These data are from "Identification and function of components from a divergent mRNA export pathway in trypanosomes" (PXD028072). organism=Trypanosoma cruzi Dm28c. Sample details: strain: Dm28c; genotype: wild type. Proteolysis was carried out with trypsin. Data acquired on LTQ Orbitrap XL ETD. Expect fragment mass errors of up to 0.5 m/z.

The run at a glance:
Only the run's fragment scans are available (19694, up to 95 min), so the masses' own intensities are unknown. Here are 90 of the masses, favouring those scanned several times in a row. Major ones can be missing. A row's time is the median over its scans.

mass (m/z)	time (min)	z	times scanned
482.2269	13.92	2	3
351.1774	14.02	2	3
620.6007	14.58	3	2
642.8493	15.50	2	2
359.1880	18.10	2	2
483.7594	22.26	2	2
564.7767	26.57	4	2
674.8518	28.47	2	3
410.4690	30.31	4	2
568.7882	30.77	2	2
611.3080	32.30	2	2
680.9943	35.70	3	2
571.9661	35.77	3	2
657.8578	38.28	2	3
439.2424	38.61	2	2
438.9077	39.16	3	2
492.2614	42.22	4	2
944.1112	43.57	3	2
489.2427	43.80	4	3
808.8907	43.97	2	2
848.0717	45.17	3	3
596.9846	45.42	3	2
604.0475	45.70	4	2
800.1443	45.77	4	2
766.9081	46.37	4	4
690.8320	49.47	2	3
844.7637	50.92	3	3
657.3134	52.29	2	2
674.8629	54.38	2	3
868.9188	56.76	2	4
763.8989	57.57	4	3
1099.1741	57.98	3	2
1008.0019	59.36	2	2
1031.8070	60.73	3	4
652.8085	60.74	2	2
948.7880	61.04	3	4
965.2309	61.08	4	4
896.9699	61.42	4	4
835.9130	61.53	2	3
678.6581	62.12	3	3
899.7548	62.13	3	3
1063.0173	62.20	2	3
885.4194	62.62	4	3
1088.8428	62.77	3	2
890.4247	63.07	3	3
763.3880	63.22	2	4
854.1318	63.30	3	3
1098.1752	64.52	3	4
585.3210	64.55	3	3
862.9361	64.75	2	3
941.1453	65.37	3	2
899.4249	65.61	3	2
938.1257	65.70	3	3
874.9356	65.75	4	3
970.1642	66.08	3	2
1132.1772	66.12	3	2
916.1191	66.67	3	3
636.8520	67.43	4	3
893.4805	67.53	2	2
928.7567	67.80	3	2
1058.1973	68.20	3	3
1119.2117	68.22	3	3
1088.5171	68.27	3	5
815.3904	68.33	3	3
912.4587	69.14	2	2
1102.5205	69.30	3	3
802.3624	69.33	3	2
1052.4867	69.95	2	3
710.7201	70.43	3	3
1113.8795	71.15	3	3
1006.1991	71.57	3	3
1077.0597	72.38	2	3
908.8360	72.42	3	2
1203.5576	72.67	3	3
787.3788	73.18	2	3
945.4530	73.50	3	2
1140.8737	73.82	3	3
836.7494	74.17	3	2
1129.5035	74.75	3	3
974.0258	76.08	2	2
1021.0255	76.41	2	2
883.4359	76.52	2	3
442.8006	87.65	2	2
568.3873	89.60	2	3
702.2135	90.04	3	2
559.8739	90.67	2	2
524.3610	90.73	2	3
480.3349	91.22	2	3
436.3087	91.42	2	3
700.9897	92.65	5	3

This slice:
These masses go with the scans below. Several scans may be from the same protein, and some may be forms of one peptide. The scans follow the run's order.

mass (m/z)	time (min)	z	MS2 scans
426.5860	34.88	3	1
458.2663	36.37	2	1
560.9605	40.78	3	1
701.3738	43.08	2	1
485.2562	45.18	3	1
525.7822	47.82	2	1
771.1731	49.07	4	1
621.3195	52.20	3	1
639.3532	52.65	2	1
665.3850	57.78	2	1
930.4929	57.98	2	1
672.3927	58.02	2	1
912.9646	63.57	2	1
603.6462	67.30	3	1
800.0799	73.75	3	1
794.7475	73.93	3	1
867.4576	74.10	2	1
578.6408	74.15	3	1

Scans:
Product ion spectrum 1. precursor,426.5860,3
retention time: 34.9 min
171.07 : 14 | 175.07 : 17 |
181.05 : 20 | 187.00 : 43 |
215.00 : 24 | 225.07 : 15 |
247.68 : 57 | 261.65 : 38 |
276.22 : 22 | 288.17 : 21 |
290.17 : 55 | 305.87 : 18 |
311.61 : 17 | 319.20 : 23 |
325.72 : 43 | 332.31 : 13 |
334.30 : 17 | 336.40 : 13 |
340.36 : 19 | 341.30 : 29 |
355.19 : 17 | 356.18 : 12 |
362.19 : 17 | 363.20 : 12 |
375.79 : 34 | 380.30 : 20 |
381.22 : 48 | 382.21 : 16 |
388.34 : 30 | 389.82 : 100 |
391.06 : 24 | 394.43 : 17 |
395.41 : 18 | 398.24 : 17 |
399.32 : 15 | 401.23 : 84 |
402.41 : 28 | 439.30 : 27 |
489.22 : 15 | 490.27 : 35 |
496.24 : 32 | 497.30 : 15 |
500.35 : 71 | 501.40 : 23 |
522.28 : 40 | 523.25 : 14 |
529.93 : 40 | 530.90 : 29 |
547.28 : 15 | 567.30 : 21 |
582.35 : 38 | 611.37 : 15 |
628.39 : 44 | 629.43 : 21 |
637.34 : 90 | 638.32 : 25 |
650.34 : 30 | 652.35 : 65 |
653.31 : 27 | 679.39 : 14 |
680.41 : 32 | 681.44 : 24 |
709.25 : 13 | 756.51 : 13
Peak labels: 389.82 b7²⁺, 401.23 y3, 500.35 y4, 290.17 b5²⁺, 628.39 y5, 325.72 b6²⁺, 522.28 b4, 582.35 y10²⁺, 261.65 b4²⁺, 496.24 b9²⁺, 650.34 b6, 388.34 y10³⁺, 402.41 y3 13C, 439.30 b8²⁺, 501.40 y4 13C, 288.17 y2, 629.43 y5 13C, 175.07 y1, 523.25 b4 13C, 756.51 y7
Match: DRLHGAQVILR (0.99)

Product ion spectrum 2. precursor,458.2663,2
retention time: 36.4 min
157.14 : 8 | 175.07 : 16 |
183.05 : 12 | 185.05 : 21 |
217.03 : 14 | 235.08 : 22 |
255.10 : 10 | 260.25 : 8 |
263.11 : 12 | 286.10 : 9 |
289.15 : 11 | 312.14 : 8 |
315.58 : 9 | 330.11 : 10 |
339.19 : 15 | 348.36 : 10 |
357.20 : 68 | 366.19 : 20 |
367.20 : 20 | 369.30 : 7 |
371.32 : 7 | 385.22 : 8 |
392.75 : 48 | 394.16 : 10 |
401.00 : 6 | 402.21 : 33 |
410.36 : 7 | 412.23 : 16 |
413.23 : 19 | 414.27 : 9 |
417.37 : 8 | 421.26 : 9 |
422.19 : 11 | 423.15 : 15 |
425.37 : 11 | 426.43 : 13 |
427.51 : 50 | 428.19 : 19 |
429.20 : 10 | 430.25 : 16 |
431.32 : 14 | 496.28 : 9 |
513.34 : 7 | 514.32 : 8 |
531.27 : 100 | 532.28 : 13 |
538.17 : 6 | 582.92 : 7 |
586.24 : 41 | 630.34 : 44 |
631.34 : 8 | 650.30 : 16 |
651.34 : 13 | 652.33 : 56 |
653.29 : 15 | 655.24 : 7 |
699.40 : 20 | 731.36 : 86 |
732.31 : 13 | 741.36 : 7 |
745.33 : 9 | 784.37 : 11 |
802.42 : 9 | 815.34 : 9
Peak labels: 531.27 y4, 731.36 y6, 357.20 y6-H2O²⁺ or a4, 630.34 y5, 402.21 y3, 185.05 b2, 366.19 y6²⁺, 175.07 y1, 532.28 y4 13C, 732.31 y6 13C, 784.37 y7-H2O, 289.15 y2, 496.28 b5-H2O, 802.42 y7, 286.10 b3, 385.22 b4, 631.34 y5 13C, 741.36 b7, 513.34 y4-H2O
Match: IATVELNR (0.99)

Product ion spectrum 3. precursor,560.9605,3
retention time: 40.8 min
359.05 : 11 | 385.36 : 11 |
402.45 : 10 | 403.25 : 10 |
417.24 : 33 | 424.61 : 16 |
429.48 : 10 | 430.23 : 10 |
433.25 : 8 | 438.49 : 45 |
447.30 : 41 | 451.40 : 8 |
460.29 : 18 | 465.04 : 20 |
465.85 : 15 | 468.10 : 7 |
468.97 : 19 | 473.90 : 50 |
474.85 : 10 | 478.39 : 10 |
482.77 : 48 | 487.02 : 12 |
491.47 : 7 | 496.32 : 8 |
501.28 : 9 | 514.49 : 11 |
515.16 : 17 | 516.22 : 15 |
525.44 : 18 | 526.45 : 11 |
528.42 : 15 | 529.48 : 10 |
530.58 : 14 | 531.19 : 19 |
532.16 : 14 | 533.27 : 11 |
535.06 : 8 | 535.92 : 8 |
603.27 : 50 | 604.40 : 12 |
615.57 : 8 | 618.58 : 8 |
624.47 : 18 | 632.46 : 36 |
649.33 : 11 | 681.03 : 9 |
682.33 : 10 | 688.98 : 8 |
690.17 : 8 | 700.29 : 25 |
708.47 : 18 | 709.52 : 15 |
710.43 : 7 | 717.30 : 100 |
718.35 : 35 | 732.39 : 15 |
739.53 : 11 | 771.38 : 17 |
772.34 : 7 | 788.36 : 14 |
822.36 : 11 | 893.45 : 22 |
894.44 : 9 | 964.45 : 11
Peak labels: 717.30 y6, 603.27 y5, 482.77 b10²⁺, 447.30 b9²⁺, 417.24 y3, 700.29 y6-NH3, 893.45 b9, 708.47 b7, 771.38 y7-NH3, 788.36 y7, 604.40 y5 13C, 822.36 b8, 964.45 b10, 430.23 y8²⁺, 894.44 b9 13C, 772.34 y7-NH3 13C
Match: SGTVHLLNAANGEIER (0.99)

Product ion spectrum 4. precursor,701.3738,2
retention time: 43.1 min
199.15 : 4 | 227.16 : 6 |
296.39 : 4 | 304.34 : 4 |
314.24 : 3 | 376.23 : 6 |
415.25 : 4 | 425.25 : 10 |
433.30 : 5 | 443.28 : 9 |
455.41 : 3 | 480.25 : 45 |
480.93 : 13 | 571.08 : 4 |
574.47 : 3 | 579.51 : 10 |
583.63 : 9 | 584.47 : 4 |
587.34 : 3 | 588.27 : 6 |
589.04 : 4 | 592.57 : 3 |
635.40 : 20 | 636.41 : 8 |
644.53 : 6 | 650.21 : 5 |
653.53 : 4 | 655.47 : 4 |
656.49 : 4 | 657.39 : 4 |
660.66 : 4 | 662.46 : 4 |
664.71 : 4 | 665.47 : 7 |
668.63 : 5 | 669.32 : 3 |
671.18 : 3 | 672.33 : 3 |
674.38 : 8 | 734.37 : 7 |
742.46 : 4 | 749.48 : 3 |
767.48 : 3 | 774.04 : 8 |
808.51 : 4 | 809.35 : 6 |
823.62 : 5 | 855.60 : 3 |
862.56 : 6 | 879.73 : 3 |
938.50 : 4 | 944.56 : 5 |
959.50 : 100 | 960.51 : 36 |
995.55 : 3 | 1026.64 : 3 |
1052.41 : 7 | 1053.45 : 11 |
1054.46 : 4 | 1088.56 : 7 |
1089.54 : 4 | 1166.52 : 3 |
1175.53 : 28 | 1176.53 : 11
Peak labels: 959.50 y9, 480.25 y9²⁺, 960.51 y9 13C, 1175.53 y11, 635.40 y6, 1176.53 y11 13C, 425.25 b4-H2O, 579.51 y11-H2O²⁺, 443.28 b4, 636.41 y6 13C, 1088.56 y10, 734.37 y7, 227.16 b2, 376.23 y4, 588.27 y11²⁺, 862.56 y8, 1089.54 y10 13C, 415.25 a4, 199.15 a2, 767.48 b7, 749.48 b7-H2O, 314.24 b3, 1026.64 b9
Match: LLSEPQVC(cam)VAASK (0.99)

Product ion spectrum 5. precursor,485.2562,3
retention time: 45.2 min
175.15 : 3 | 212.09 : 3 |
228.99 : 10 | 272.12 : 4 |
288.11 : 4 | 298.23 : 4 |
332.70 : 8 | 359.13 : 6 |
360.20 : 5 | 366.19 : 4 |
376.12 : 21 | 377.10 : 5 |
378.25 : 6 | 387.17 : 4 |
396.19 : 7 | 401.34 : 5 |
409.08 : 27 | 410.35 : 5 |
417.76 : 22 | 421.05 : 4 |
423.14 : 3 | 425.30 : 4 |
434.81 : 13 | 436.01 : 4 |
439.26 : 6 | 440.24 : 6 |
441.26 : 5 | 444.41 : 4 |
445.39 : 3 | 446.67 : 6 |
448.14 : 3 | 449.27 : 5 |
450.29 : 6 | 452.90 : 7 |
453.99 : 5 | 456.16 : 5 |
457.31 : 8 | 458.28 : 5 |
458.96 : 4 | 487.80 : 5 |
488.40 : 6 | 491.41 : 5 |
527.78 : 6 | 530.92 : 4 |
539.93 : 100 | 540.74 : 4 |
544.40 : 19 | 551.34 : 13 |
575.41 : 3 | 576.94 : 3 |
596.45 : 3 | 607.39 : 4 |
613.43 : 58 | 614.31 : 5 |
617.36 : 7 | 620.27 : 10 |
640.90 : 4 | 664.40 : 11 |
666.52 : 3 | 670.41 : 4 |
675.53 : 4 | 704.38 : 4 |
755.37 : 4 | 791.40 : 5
Peak labels: 539.93 y10²⁺, 613.43 y11²⁺, 376.12 b3, 434.81 y8²⁺, 228.99 b2, 377.10 b3 13C, 288.11 y2, 175.15 y1
Match: NNFPIGTDVHALR (0.98)

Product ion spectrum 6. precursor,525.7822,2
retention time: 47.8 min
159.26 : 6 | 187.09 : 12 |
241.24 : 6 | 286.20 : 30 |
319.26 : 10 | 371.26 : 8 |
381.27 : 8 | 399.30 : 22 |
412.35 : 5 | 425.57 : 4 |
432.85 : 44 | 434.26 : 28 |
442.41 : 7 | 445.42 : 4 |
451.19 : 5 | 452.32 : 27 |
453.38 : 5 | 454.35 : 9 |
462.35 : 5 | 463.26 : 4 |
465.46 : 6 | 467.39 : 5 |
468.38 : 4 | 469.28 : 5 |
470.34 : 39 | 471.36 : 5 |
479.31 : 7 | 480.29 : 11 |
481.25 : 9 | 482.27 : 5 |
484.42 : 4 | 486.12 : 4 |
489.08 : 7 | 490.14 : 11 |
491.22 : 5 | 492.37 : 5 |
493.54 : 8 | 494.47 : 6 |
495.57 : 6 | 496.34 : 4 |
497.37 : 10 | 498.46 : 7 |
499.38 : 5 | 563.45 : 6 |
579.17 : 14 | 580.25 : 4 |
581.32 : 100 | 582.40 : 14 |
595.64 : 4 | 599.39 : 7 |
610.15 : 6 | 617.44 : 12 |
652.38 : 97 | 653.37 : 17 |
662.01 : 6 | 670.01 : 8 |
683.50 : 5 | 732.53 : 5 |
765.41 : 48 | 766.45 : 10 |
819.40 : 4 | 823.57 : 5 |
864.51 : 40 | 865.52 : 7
Peak labels: 581.32 y5, 652.38 y6, 765.41 y7, 432.85 y8²⁺, 864.51 y8, 470.34 b5, 286.20 b3, 434.26 y4, 452.32 b5-H2O, 399.30 b4, 653.37 y6 13C, 582.40 y5 13C, 187.09 b2, 617.44 b6, 319.26 y3, 766.45 y7 13C, 381.27 b4-H2O, 371.26 a4, 865.52 y8 13C, 599.39 b6-H2O, 453.38 b5-H2O 13C, 471.36 b5 13C, 732.53 b7, 819.40 b8
Match: SVVLAFDSGR (0.99)

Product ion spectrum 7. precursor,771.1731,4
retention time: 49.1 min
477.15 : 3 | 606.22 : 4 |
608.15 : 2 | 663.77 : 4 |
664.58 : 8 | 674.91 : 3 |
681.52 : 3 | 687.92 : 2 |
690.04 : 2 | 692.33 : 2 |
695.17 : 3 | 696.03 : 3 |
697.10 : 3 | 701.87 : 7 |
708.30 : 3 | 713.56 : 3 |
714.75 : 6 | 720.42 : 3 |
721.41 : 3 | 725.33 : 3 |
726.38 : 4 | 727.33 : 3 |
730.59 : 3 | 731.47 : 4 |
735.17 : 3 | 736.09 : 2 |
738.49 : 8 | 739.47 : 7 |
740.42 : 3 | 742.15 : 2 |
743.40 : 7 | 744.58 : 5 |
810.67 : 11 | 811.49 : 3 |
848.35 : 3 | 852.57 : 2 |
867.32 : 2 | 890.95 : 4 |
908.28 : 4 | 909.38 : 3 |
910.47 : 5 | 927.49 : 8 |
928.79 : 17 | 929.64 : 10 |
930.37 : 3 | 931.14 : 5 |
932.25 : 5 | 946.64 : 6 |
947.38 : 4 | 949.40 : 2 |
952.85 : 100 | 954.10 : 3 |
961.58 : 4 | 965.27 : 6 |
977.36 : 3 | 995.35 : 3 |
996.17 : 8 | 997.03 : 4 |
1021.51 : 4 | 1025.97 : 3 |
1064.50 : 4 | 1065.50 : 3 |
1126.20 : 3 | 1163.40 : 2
Peak labels: 952.85 y28³⁺, 928.79 y27³⁺, 810.67 y23³⁺, 927.49 y9, 743.40 y7
Match: LLAGGQLPLDDKGNQATHVIIPSTSLASHK (0.90)

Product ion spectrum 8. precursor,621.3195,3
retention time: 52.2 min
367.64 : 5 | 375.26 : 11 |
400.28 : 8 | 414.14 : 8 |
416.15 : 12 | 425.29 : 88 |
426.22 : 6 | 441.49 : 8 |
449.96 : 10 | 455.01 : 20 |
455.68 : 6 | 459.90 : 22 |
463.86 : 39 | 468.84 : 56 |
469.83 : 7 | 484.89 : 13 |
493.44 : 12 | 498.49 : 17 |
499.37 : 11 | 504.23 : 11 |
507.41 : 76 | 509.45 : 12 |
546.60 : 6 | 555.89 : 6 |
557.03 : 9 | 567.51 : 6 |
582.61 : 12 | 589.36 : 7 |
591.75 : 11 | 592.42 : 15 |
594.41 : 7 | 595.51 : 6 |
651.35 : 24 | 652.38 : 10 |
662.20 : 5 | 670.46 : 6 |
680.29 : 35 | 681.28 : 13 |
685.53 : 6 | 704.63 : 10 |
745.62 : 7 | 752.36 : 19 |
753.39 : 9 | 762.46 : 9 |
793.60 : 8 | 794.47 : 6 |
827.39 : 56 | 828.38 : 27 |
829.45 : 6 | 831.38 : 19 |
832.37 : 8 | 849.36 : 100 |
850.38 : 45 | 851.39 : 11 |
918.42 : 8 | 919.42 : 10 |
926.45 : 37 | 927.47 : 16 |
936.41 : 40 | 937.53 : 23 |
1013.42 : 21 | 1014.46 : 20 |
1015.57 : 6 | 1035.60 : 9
Peak labels: 849.36 y7, 425.29 y7²⁺, 507.41 b9²⁺, 468.84 y8²⁺, 827.39 b7, 850.38 y7 13C, 936.41 y8, 463.86 b8²⁺, 926.45 b8, 680.29 b6, 828.38 b7 13C, 651.35 y5, 937.53 y8 13C, 1013.42 b9, 831.38 y7-H2O, 752.36 y6, 927.47 b8 13C, 681.28 b6 13C, 504.23 y4, 591.75 y10²⁺, 375.26 y3, 919.42 y8-NH3, 652.38 y5 13C, 753.39 y6 13C, 1035.60 y9, 414.14 b7²⁺, 918.42 y8-H2O, 555.89 b10²⁺, 662.20 b6-H2O
Match: VHENSLFVSPTFEVTR (0.99)

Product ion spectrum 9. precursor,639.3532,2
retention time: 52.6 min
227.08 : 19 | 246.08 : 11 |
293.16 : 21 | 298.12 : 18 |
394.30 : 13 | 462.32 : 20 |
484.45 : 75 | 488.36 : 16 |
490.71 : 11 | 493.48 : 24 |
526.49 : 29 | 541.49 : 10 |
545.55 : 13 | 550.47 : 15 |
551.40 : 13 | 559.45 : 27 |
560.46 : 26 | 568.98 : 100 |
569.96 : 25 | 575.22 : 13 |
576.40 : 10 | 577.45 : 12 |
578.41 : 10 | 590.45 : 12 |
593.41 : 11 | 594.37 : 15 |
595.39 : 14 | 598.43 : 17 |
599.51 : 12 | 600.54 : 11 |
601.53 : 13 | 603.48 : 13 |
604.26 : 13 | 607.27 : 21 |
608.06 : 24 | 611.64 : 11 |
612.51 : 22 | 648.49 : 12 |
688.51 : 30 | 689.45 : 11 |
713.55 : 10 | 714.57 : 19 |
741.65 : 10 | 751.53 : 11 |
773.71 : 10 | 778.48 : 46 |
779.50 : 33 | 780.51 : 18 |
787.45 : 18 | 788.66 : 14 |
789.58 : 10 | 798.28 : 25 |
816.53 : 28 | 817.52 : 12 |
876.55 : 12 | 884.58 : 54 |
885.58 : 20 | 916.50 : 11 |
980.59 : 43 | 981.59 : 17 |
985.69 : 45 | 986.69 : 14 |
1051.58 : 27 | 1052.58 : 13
Peak labels: 484.45 y9-H2O²⁺, 884.58 y8, 985.69 y9, 688.51 y6, 816.53 b7, 493.48 y9²⁺, 293.16 b2, 462.32 y4, 787.45 y7, 986.69 y9 13C, 394.30 b3 or y7²⁺, 817.52 b7 13C, 590.45 b5, 689.45 y6 13C
Match: YETPVLLSEVK (0.99)

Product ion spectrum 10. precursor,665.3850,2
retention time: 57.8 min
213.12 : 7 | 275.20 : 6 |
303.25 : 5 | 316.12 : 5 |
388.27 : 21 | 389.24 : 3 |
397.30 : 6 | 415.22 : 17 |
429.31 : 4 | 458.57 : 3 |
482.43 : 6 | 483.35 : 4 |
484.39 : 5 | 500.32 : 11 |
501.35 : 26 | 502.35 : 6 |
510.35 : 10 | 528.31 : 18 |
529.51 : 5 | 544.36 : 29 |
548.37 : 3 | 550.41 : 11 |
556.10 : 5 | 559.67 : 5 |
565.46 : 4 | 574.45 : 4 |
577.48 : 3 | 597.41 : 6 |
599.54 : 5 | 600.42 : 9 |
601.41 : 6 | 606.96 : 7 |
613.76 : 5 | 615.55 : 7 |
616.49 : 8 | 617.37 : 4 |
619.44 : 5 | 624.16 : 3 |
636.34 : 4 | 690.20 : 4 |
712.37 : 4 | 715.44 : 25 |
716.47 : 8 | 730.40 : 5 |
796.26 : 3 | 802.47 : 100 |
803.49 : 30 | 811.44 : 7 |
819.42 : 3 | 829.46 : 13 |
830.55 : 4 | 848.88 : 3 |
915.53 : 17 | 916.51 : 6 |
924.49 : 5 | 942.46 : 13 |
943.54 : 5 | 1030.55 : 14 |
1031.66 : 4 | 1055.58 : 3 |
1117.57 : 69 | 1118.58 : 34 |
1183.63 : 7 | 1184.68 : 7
Peak labels: 802.47 y7, 1117.57 y10, 1118.58 y10 13C, 803.49 y7 13C, 501.35 y4, 715.44 y6, 388.27 y3, 528.31 b5, 915.53 y8, 415.22 b4, 1030.55 y9, 829.46 b8, 942.46 b9, 500.32 a5, 550.41 y10-H2O²⁺, 510.35 b5-H2O, 600.42 y5, 716.47 y6 13C, 1183.63 b11, 811.44 b8-H2O, 1184.68 b11 13C, 213.12 b2, 916.51 y8 13C, 397.30 b4-H2O, 597.41 b6-H2O, 275.20 y2, 502.35 y4 13C, 943.54 b9 13C, 924.49 b9-H2O, 529.51 b5 13C, 484.39 y4-NH3, 730.40 b7, 1031.66 y9 13C, 830.55 b8 13C, 712.37 b7-H2O, 389.24 y3 13C, 1055.58 b10
Match: VLSDISDVILQK (0.99)

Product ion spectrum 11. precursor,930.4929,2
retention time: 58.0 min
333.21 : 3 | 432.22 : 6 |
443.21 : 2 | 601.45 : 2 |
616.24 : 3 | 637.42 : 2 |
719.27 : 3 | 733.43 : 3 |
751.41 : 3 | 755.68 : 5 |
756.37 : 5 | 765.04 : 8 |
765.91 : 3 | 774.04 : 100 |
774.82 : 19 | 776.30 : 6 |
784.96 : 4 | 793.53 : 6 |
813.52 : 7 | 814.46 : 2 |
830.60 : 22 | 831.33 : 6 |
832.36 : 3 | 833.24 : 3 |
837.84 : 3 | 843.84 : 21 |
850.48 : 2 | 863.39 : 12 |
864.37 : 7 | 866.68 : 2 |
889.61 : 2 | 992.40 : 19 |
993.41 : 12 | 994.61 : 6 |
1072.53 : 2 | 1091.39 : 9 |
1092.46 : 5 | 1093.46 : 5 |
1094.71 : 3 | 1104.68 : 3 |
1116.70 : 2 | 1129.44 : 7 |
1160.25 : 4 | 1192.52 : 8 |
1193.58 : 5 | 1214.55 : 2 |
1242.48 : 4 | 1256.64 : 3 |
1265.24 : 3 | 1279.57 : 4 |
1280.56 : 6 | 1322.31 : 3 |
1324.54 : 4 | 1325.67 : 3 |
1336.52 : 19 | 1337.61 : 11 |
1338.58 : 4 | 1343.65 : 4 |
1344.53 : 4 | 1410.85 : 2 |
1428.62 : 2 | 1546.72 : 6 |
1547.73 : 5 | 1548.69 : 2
Peak labels: 774.04 y15²⁺, 830.60 y16²⁺, 1336.52 y13, 992.40 y9, 993.41 y9 13C, 863.39 y8, 1337.61 y13 13C, 1091.39 y10, 765.04 y15-H2O²⁺, 1192.52 y11, 864.37 y8 13C, 1546.72 y15, 432.22 y4, 776.30 y7, 1092.46 y10 13C, 1193.58 y11 13C, 1547.73 y15 13C, 1279.57 y12, 333.21 y3, 751.41 b8-H2O, 616.24 y6, 1428.62 b14, 850.48 b9-H2O
Match: LSLPIGSTVESC(cam)AIVEGK (0.99)

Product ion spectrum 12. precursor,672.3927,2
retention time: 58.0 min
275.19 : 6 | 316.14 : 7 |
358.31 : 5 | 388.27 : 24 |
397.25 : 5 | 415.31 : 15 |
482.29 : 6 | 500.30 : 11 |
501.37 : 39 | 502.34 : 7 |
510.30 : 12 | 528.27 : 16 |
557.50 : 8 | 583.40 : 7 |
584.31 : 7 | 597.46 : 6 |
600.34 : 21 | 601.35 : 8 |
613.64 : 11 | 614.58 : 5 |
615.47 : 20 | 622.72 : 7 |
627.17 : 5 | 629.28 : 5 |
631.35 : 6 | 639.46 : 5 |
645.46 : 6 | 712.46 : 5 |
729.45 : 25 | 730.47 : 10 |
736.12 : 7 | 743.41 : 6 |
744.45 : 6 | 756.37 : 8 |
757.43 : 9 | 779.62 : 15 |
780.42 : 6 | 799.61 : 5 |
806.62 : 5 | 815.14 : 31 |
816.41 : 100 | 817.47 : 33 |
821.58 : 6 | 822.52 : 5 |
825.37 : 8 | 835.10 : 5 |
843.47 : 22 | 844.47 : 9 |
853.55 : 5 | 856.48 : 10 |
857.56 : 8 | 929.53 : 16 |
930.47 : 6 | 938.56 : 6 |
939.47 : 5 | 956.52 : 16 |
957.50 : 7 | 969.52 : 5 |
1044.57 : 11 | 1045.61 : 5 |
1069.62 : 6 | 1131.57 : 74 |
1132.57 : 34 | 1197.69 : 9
Peak labels: 816.41 y7, 1131.57 y10, 501.37 y4, 1132.57 y10 13C, 817.47 y7 13C, 729.45 y6, 388.27 y3, 843.47 b8, 600.34 y5, 615.47 b6, 956.52 b9, 528.27 b5, 929.53 y8, 415.31 b4, 510.30 b5-H2O, 500.30 a5, 1044.57 y9, 730.47 y6 13C, 844.47 b8 13C, 1197.69 b11, 825.37 b8-H2O, 601.35 y5 13C, 557.50 y10-H2O²⁺, 502.34 y4 13C, 957.50 b9 13C, 583.40 y5-NH3, 938.56 b9-H2O, 744.45 b7, 275.19 y2, 930.47 y8 13C, 1069.62 b10, 597.46 b6-H2O, 397.25 b4-H2O, 712.46 y6-NH3, 1045.61 y9 13C
Match: VLSDISEVILQK (0.99)

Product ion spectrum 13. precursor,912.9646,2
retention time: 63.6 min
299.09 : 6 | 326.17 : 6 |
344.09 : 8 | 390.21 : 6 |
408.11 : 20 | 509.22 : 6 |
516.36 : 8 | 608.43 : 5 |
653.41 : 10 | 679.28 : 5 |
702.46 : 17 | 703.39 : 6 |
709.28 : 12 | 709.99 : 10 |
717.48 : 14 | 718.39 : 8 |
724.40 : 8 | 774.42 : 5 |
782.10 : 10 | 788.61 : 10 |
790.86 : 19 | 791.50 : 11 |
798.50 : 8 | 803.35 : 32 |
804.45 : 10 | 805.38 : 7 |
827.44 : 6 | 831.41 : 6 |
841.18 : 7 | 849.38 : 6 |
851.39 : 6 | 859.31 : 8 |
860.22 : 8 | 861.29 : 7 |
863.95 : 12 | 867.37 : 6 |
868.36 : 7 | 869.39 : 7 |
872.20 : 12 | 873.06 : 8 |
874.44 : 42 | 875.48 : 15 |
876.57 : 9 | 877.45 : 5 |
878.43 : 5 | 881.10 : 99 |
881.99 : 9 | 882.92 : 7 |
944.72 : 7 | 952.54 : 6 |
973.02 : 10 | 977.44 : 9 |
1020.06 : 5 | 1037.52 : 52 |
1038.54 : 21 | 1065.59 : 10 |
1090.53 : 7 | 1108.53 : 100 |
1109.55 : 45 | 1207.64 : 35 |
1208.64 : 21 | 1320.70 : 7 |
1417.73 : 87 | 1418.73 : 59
Peak labels: 1108.53 y10, 1417.73 y13, 1418.73 y13 13C, 1037.52 y9, 1109.55 y10 13C, 874.44 y8, 1207.64 y11, 803.35 y7, 1208.64 y11 13C, 1038.54 y9 13C, 408.11 b3, 790.86 y14²⁺, 702.46 y6, 875.48 y8 13C, 717.48 b6, 709.28 y13²⁺, 804.45 y7 13C, 782.10 y14-H2O²⁺, 718.39 b6 13C, 516.36 y4, 1090.53 y10-H2O, 1320.70 y12, 703.39 y6 13C, 390.21 b3-H2O
Match: M(ox)PYPLVAYATGEDILR (0.99)

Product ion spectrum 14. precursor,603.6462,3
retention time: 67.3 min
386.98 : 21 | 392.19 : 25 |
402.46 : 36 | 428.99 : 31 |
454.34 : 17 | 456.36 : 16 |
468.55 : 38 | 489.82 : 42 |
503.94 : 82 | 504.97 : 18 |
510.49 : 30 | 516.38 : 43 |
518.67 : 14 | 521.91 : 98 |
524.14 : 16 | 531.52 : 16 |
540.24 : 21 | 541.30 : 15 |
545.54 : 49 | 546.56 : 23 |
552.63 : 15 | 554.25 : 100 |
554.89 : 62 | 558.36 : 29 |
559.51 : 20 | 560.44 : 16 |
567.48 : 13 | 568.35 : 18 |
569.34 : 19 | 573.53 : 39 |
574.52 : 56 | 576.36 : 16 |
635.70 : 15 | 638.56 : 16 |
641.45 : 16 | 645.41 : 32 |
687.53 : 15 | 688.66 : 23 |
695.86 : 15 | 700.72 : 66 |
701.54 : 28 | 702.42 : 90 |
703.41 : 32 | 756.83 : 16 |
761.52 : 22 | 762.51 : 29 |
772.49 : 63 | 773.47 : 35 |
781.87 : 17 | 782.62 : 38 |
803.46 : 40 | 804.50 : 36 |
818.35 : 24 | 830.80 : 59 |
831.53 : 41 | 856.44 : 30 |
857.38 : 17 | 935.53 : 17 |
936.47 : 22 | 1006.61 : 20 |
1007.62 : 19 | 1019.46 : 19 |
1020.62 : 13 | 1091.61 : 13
Against scan 13, this peptide measures about 16.00 Da lighter. Shared peaks include scan 13's y4, y6 and y7. Shifted by that mass: scan 13's b3 to 392.19.
Peak labels: 554.25 b10²⁺, 702.42 y6, 503.94 b9²⁺, 772.49 b7, 516.38 y4, 803.46 y7, 468.55 b8²⁺, 402.46 y7²⁺, 773.47 b7 13C, 645.41 y5, 703.41 y6 13C, 392.19 b3, 761.52 b14²⁺, 1006.61 b9, 935.53 b8, 638.56 b12-H2O²⁺, 695.86 b13-H2O²⁺, 1091.61 y10-NH3
Match: MPYPLVAYATGEDILR (0.99)

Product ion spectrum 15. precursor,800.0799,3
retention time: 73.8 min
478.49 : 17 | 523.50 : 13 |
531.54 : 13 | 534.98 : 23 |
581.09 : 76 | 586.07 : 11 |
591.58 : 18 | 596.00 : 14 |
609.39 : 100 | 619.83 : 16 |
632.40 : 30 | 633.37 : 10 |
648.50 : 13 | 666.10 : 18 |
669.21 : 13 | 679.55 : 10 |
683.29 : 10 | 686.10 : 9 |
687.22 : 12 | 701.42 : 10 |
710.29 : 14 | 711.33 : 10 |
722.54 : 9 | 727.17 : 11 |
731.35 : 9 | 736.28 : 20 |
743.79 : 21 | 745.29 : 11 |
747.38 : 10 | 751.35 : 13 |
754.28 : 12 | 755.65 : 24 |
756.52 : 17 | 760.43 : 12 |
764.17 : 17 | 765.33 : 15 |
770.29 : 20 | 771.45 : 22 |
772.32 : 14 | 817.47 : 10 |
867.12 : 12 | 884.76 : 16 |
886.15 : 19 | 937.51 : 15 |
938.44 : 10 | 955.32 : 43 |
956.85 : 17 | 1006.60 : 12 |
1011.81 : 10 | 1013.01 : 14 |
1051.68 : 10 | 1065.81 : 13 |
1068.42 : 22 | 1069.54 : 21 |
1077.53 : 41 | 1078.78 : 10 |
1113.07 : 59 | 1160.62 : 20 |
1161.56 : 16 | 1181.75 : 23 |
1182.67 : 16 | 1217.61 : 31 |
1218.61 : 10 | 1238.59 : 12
Peak labels: 609.39 y12²⁺, 581.09 y11²⁺, 955.32 b8, 1077.53 b20²⁺, 1217.61 y12, 632.40 y6, 1181.75 b10, 1160.62 y11, 770.29 b6, 666.10 y13²⁺, 1161.56 y11 13C, 1182.67 b10 13C, 619.83 b11²⁺, 937.51 y18²⁺ or b8-H2O, 531.54 y5, 1065.81 y20²⁺, 1238.59 b11, 1006.60 y9, 1218.61 y12 13C, 633.37 y6 13C, 731.35 y7, 722.54 y14²⁺
Match: (ac)-LLQQNMNAILGPGC(cam)DVTTALAR (0.65); other (0.35)

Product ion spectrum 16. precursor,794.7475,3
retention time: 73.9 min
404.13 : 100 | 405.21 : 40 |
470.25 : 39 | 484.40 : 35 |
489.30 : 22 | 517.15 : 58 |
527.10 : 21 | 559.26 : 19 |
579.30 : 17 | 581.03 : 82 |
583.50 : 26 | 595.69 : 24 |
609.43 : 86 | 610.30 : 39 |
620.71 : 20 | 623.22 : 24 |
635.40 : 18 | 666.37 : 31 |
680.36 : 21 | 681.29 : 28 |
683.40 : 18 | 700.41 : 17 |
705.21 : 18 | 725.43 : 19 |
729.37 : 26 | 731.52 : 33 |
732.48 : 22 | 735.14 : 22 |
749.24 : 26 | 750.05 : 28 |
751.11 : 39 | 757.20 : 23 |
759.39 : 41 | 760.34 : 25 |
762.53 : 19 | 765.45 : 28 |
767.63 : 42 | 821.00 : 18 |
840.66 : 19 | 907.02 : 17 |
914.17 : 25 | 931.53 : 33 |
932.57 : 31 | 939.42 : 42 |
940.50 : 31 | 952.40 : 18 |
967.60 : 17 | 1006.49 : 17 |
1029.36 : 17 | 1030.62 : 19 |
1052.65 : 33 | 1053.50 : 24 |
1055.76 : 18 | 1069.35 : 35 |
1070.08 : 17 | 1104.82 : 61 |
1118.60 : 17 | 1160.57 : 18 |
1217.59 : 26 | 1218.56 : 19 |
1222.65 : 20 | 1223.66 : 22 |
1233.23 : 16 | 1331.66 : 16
Peak labels: 609.43 y12²⁺, 581.03 y11²⁺, 1104.82 b21²⁺, 939.42 b8, 1069.35 b20²⁺, 731.52 y7, 1052.65 b9, 940.50 b8 13C, 1217.59 y12, 623.22 b5, 1053.50 b9 13C, 1222.65 b11, 1218.56 y12 13C, 1160.57 y11, 1006.49 y9
Match: (+26)-LLQQNMNAILGPGC(cam)DVTTALAR (0.35); other (0.65)

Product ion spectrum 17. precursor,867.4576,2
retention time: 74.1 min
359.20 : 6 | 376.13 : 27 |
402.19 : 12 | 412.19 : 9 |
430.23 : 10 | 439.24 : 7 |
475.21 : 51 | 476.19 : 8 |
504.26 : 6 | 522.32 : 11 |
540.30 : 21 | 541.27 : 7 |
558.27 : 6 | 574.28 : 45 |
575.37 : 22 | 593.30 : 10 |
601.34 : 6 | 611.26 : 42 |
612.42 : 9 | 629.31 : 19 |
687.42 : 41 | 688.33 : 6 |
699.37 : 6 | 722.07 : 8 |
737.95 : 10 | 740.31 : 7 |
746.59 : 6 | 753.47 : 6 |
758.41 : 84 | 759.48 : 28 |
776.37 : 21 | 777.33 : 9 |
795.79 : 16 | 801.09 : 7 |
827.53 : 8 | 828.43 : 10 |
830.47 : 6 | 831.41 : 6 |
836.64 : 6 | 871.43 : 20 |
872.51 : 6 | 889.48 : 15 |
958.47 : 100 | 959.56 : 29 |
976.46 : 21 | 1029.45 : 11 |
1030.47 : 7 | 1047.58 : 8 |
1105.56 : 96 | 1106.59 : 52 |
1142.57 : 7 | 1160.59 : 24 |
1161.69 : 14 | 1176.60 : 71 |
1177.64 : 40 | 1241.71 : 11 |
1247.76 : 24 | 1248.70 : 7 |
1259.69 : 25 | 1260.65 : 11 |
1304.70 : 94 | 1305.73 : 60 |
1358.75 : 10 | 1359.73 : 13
Peak labels: 958.47 y9, 1105.56 y10, 1304.70 y13, 758.41 y7, 1176.60 y11, 1305.73 y13 13C, 1106.59 y10 13C, 475.21 y4, 574.28 y5, 611.26 b8-H2O, 687.42 y6, 1177.64 y11 13C, 959.56 y9 13C, 759.48 y7 13C, 376.13 y3, 1259.69 b14, 1247.76 y12, 1160.59 b13, 575.37 y5 13C, 776.37 b9, 540.30 b7-H2O, 976.46 b11, 871.43 b10-H2O, 629.31 b8, 889.48 b10, 1161.69 b13 13C, 402.19 a5, 1260.65 b14 13C, 1029.45 b12-H2O, 1241.71 b14-H2O, 430.23 b5, 737.95 y15²⁺, 1358.75 b15, 828.43 y8-NH3, 612.42 b8-H2O 13C, 777.33 b9 13C, 412.19 b5-H2O, 1047.58 b12, 476.19 y4 13C, 827.53 y8-H2O, 1142.57 b13-H2O, 801.09 y17-H2O²⁺, 1248.70 y12 13C, 740.31 y7-H2O, 541.27 b7-H2O 13C, 601.34 a8, 688.33 y6 13C, 359.20 y3-NH3, 872.51 b10-H2O 13C, 558.27 b7
Match: DGSGIGAAFISALVVNDK (0.99)

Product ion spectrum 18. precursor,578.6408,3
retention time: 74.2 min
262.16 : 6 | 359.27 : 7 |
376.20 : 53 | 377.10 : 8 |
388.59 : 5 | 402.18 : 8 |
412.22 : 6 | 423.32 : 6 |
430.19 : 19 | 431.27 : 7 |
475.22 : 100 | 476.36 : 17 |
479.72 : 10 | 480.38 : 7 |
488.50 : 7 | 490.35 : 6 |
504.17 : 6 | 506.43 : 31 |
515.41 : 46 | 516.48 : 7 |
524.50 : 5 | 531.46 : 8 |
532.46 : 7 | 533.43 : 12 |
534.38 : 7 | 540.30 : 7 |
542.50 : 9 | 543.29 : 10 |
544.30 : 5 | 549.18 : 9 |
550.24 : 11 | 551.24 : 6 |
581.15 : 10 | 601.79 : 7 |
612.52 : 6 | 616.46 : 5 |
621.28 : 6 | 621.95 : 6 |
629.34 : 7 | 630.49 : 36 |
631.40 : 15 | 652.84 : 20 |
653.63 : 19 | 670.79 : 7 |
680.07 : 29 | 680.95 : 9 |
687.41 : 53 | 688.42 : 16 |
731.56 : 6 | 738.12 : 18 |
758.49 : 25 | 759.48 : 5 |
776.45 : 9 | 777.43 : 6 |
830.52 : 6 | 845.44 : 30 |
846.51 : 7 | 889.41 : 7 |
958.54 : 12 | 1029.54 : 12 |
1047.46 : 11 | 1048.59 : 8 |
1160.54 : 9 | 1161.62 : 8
Same neutral mass as scan 17, at another charge and at about the same time. Shared peaks include that scan's b12, b13, y3, y4, y6, y7, y9 and y15²⁺.
Peak labels: 475.22 y4, 376.20 y3, 687.41 y6, 515.41 b12-H2O²⁺, 630.49 b14²⁺, 845.44 y8, 680.07 b15²⁺, 758.49 y7, 652.84 y13²⁺, 430.19 b5, 738.12 y15²⁺, 476.36 y4 13C, 688.42 y6 13C, 958.54 y9, 1047.46 b12, 479.72 y9²⁺ or b11-H2O²⁺, 581.15 b13²⁺, 1160.54 b13, 776.45 b9, 1161.62 b13 13C, 377.10 y3 13C, 1048.59 b12 13C, 402.18 a5, 846.51 y8 13C, 629.34 b8, 889.41 b10, 540.30 b7-H2O, 431.27 b5 13C, 621.28 b14-H2O²⁺, 412.22 b5-H2O, 262.16 y2, 423.32 y8²⁺, 759.48 y7 13C, 388.59 b9²⁺
Match: DGSGIGAAFISALVVNDK (0.99)

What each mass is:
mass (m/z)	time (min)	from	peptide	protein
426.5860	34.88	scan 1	DRLHGAQVILR	ER membrane protein complex subunit 1 (A0A2V2X3Q4)
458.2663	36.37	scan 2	IATVELNR	ER membrane protein complex subunit 1 (A0A2V2X3Q4)
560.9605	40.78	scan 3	SGTVHLLNAANGEIER	ER membrane protein complex subunit 1 (A0A2V2X3Q4)
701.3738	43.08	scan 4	LLSEPQVC(cam)VAASK	ER membrane protein complex subunit 1 (A0A2V2X3Q4)
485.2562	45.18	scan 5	NNFPIGTDVHALR	ER membrane protein complex subunit 1 (A0A2V2X3Q4)
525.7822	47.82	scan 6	SVVLAFDSGR	ER membrane protein complex subunit 1 (A0A2V2X3Q4)
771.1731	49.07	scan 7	LLAGGQLPLDDKGNQATHVIIPSTSLASHK	ER membrane protein complex subunit 1 (A0A2V2X3Q4)
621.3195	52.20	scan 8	VHENSLFVSPTFEVTR	ER membrane protein complex subunit 1 (A0A2V2X3Q4)
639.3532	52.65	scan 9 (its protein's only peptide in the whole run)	YETPVLLSEVK	33 kDa inner dynein arm light chain (V5BR59) (rests on one peptide)
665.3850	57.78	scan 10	VLSDISDVILQK	ER membrane protein complex subunit 1 (A0A2V2X3Q4)
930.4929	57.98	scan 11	LSLPIGSTVESC(cam)AIVEGK	ER membrane protein complex subunit 1 (A0A2V2X3Q4)
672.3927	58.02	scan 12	VLSDISEVILQK	a variant or close relative of ER membrane protein complex subunit 1 (A0A2V2X3Q4)
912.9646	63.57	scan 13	M(ox)PYPLVAYATGEDILR	ER membrane protein complex subunit 1 (A0A2V2X3Q4)
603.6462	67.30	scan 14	MPYPLVAYATGEDILR	ER membrane protein complex subunit 1 (A0A2V2X3Q4)
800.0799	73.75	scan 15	(ac)-LLQQNMNAILGPGC(cam)DVTTALAR (uncertain)	Phosphotransferase (V5BQ43), if the peptide is right
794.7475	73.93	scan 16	(+26)-LLQQNMNAILGPGC(cam)DVTTALAR (only a guess)	Phosphotransferase (V5BQ43), if the peptide is right
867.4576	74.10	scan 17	DGSGIGAAFISALVVNDK	Phosphotransferase (V5BQ43)
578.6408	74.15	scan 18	DGSGIGAAFISALVVNDK	Phosphotransferase (V5BQ43)

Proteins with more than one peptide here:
- Scans 1, 2, 3, 4, 5, 6, 7, 8, 10, 11, 12, 13 and 14: 12 peptides of ER membrane protein complex subunit 1 (C3747_29g244, A0A2V2X3Q4) or of its close relatives.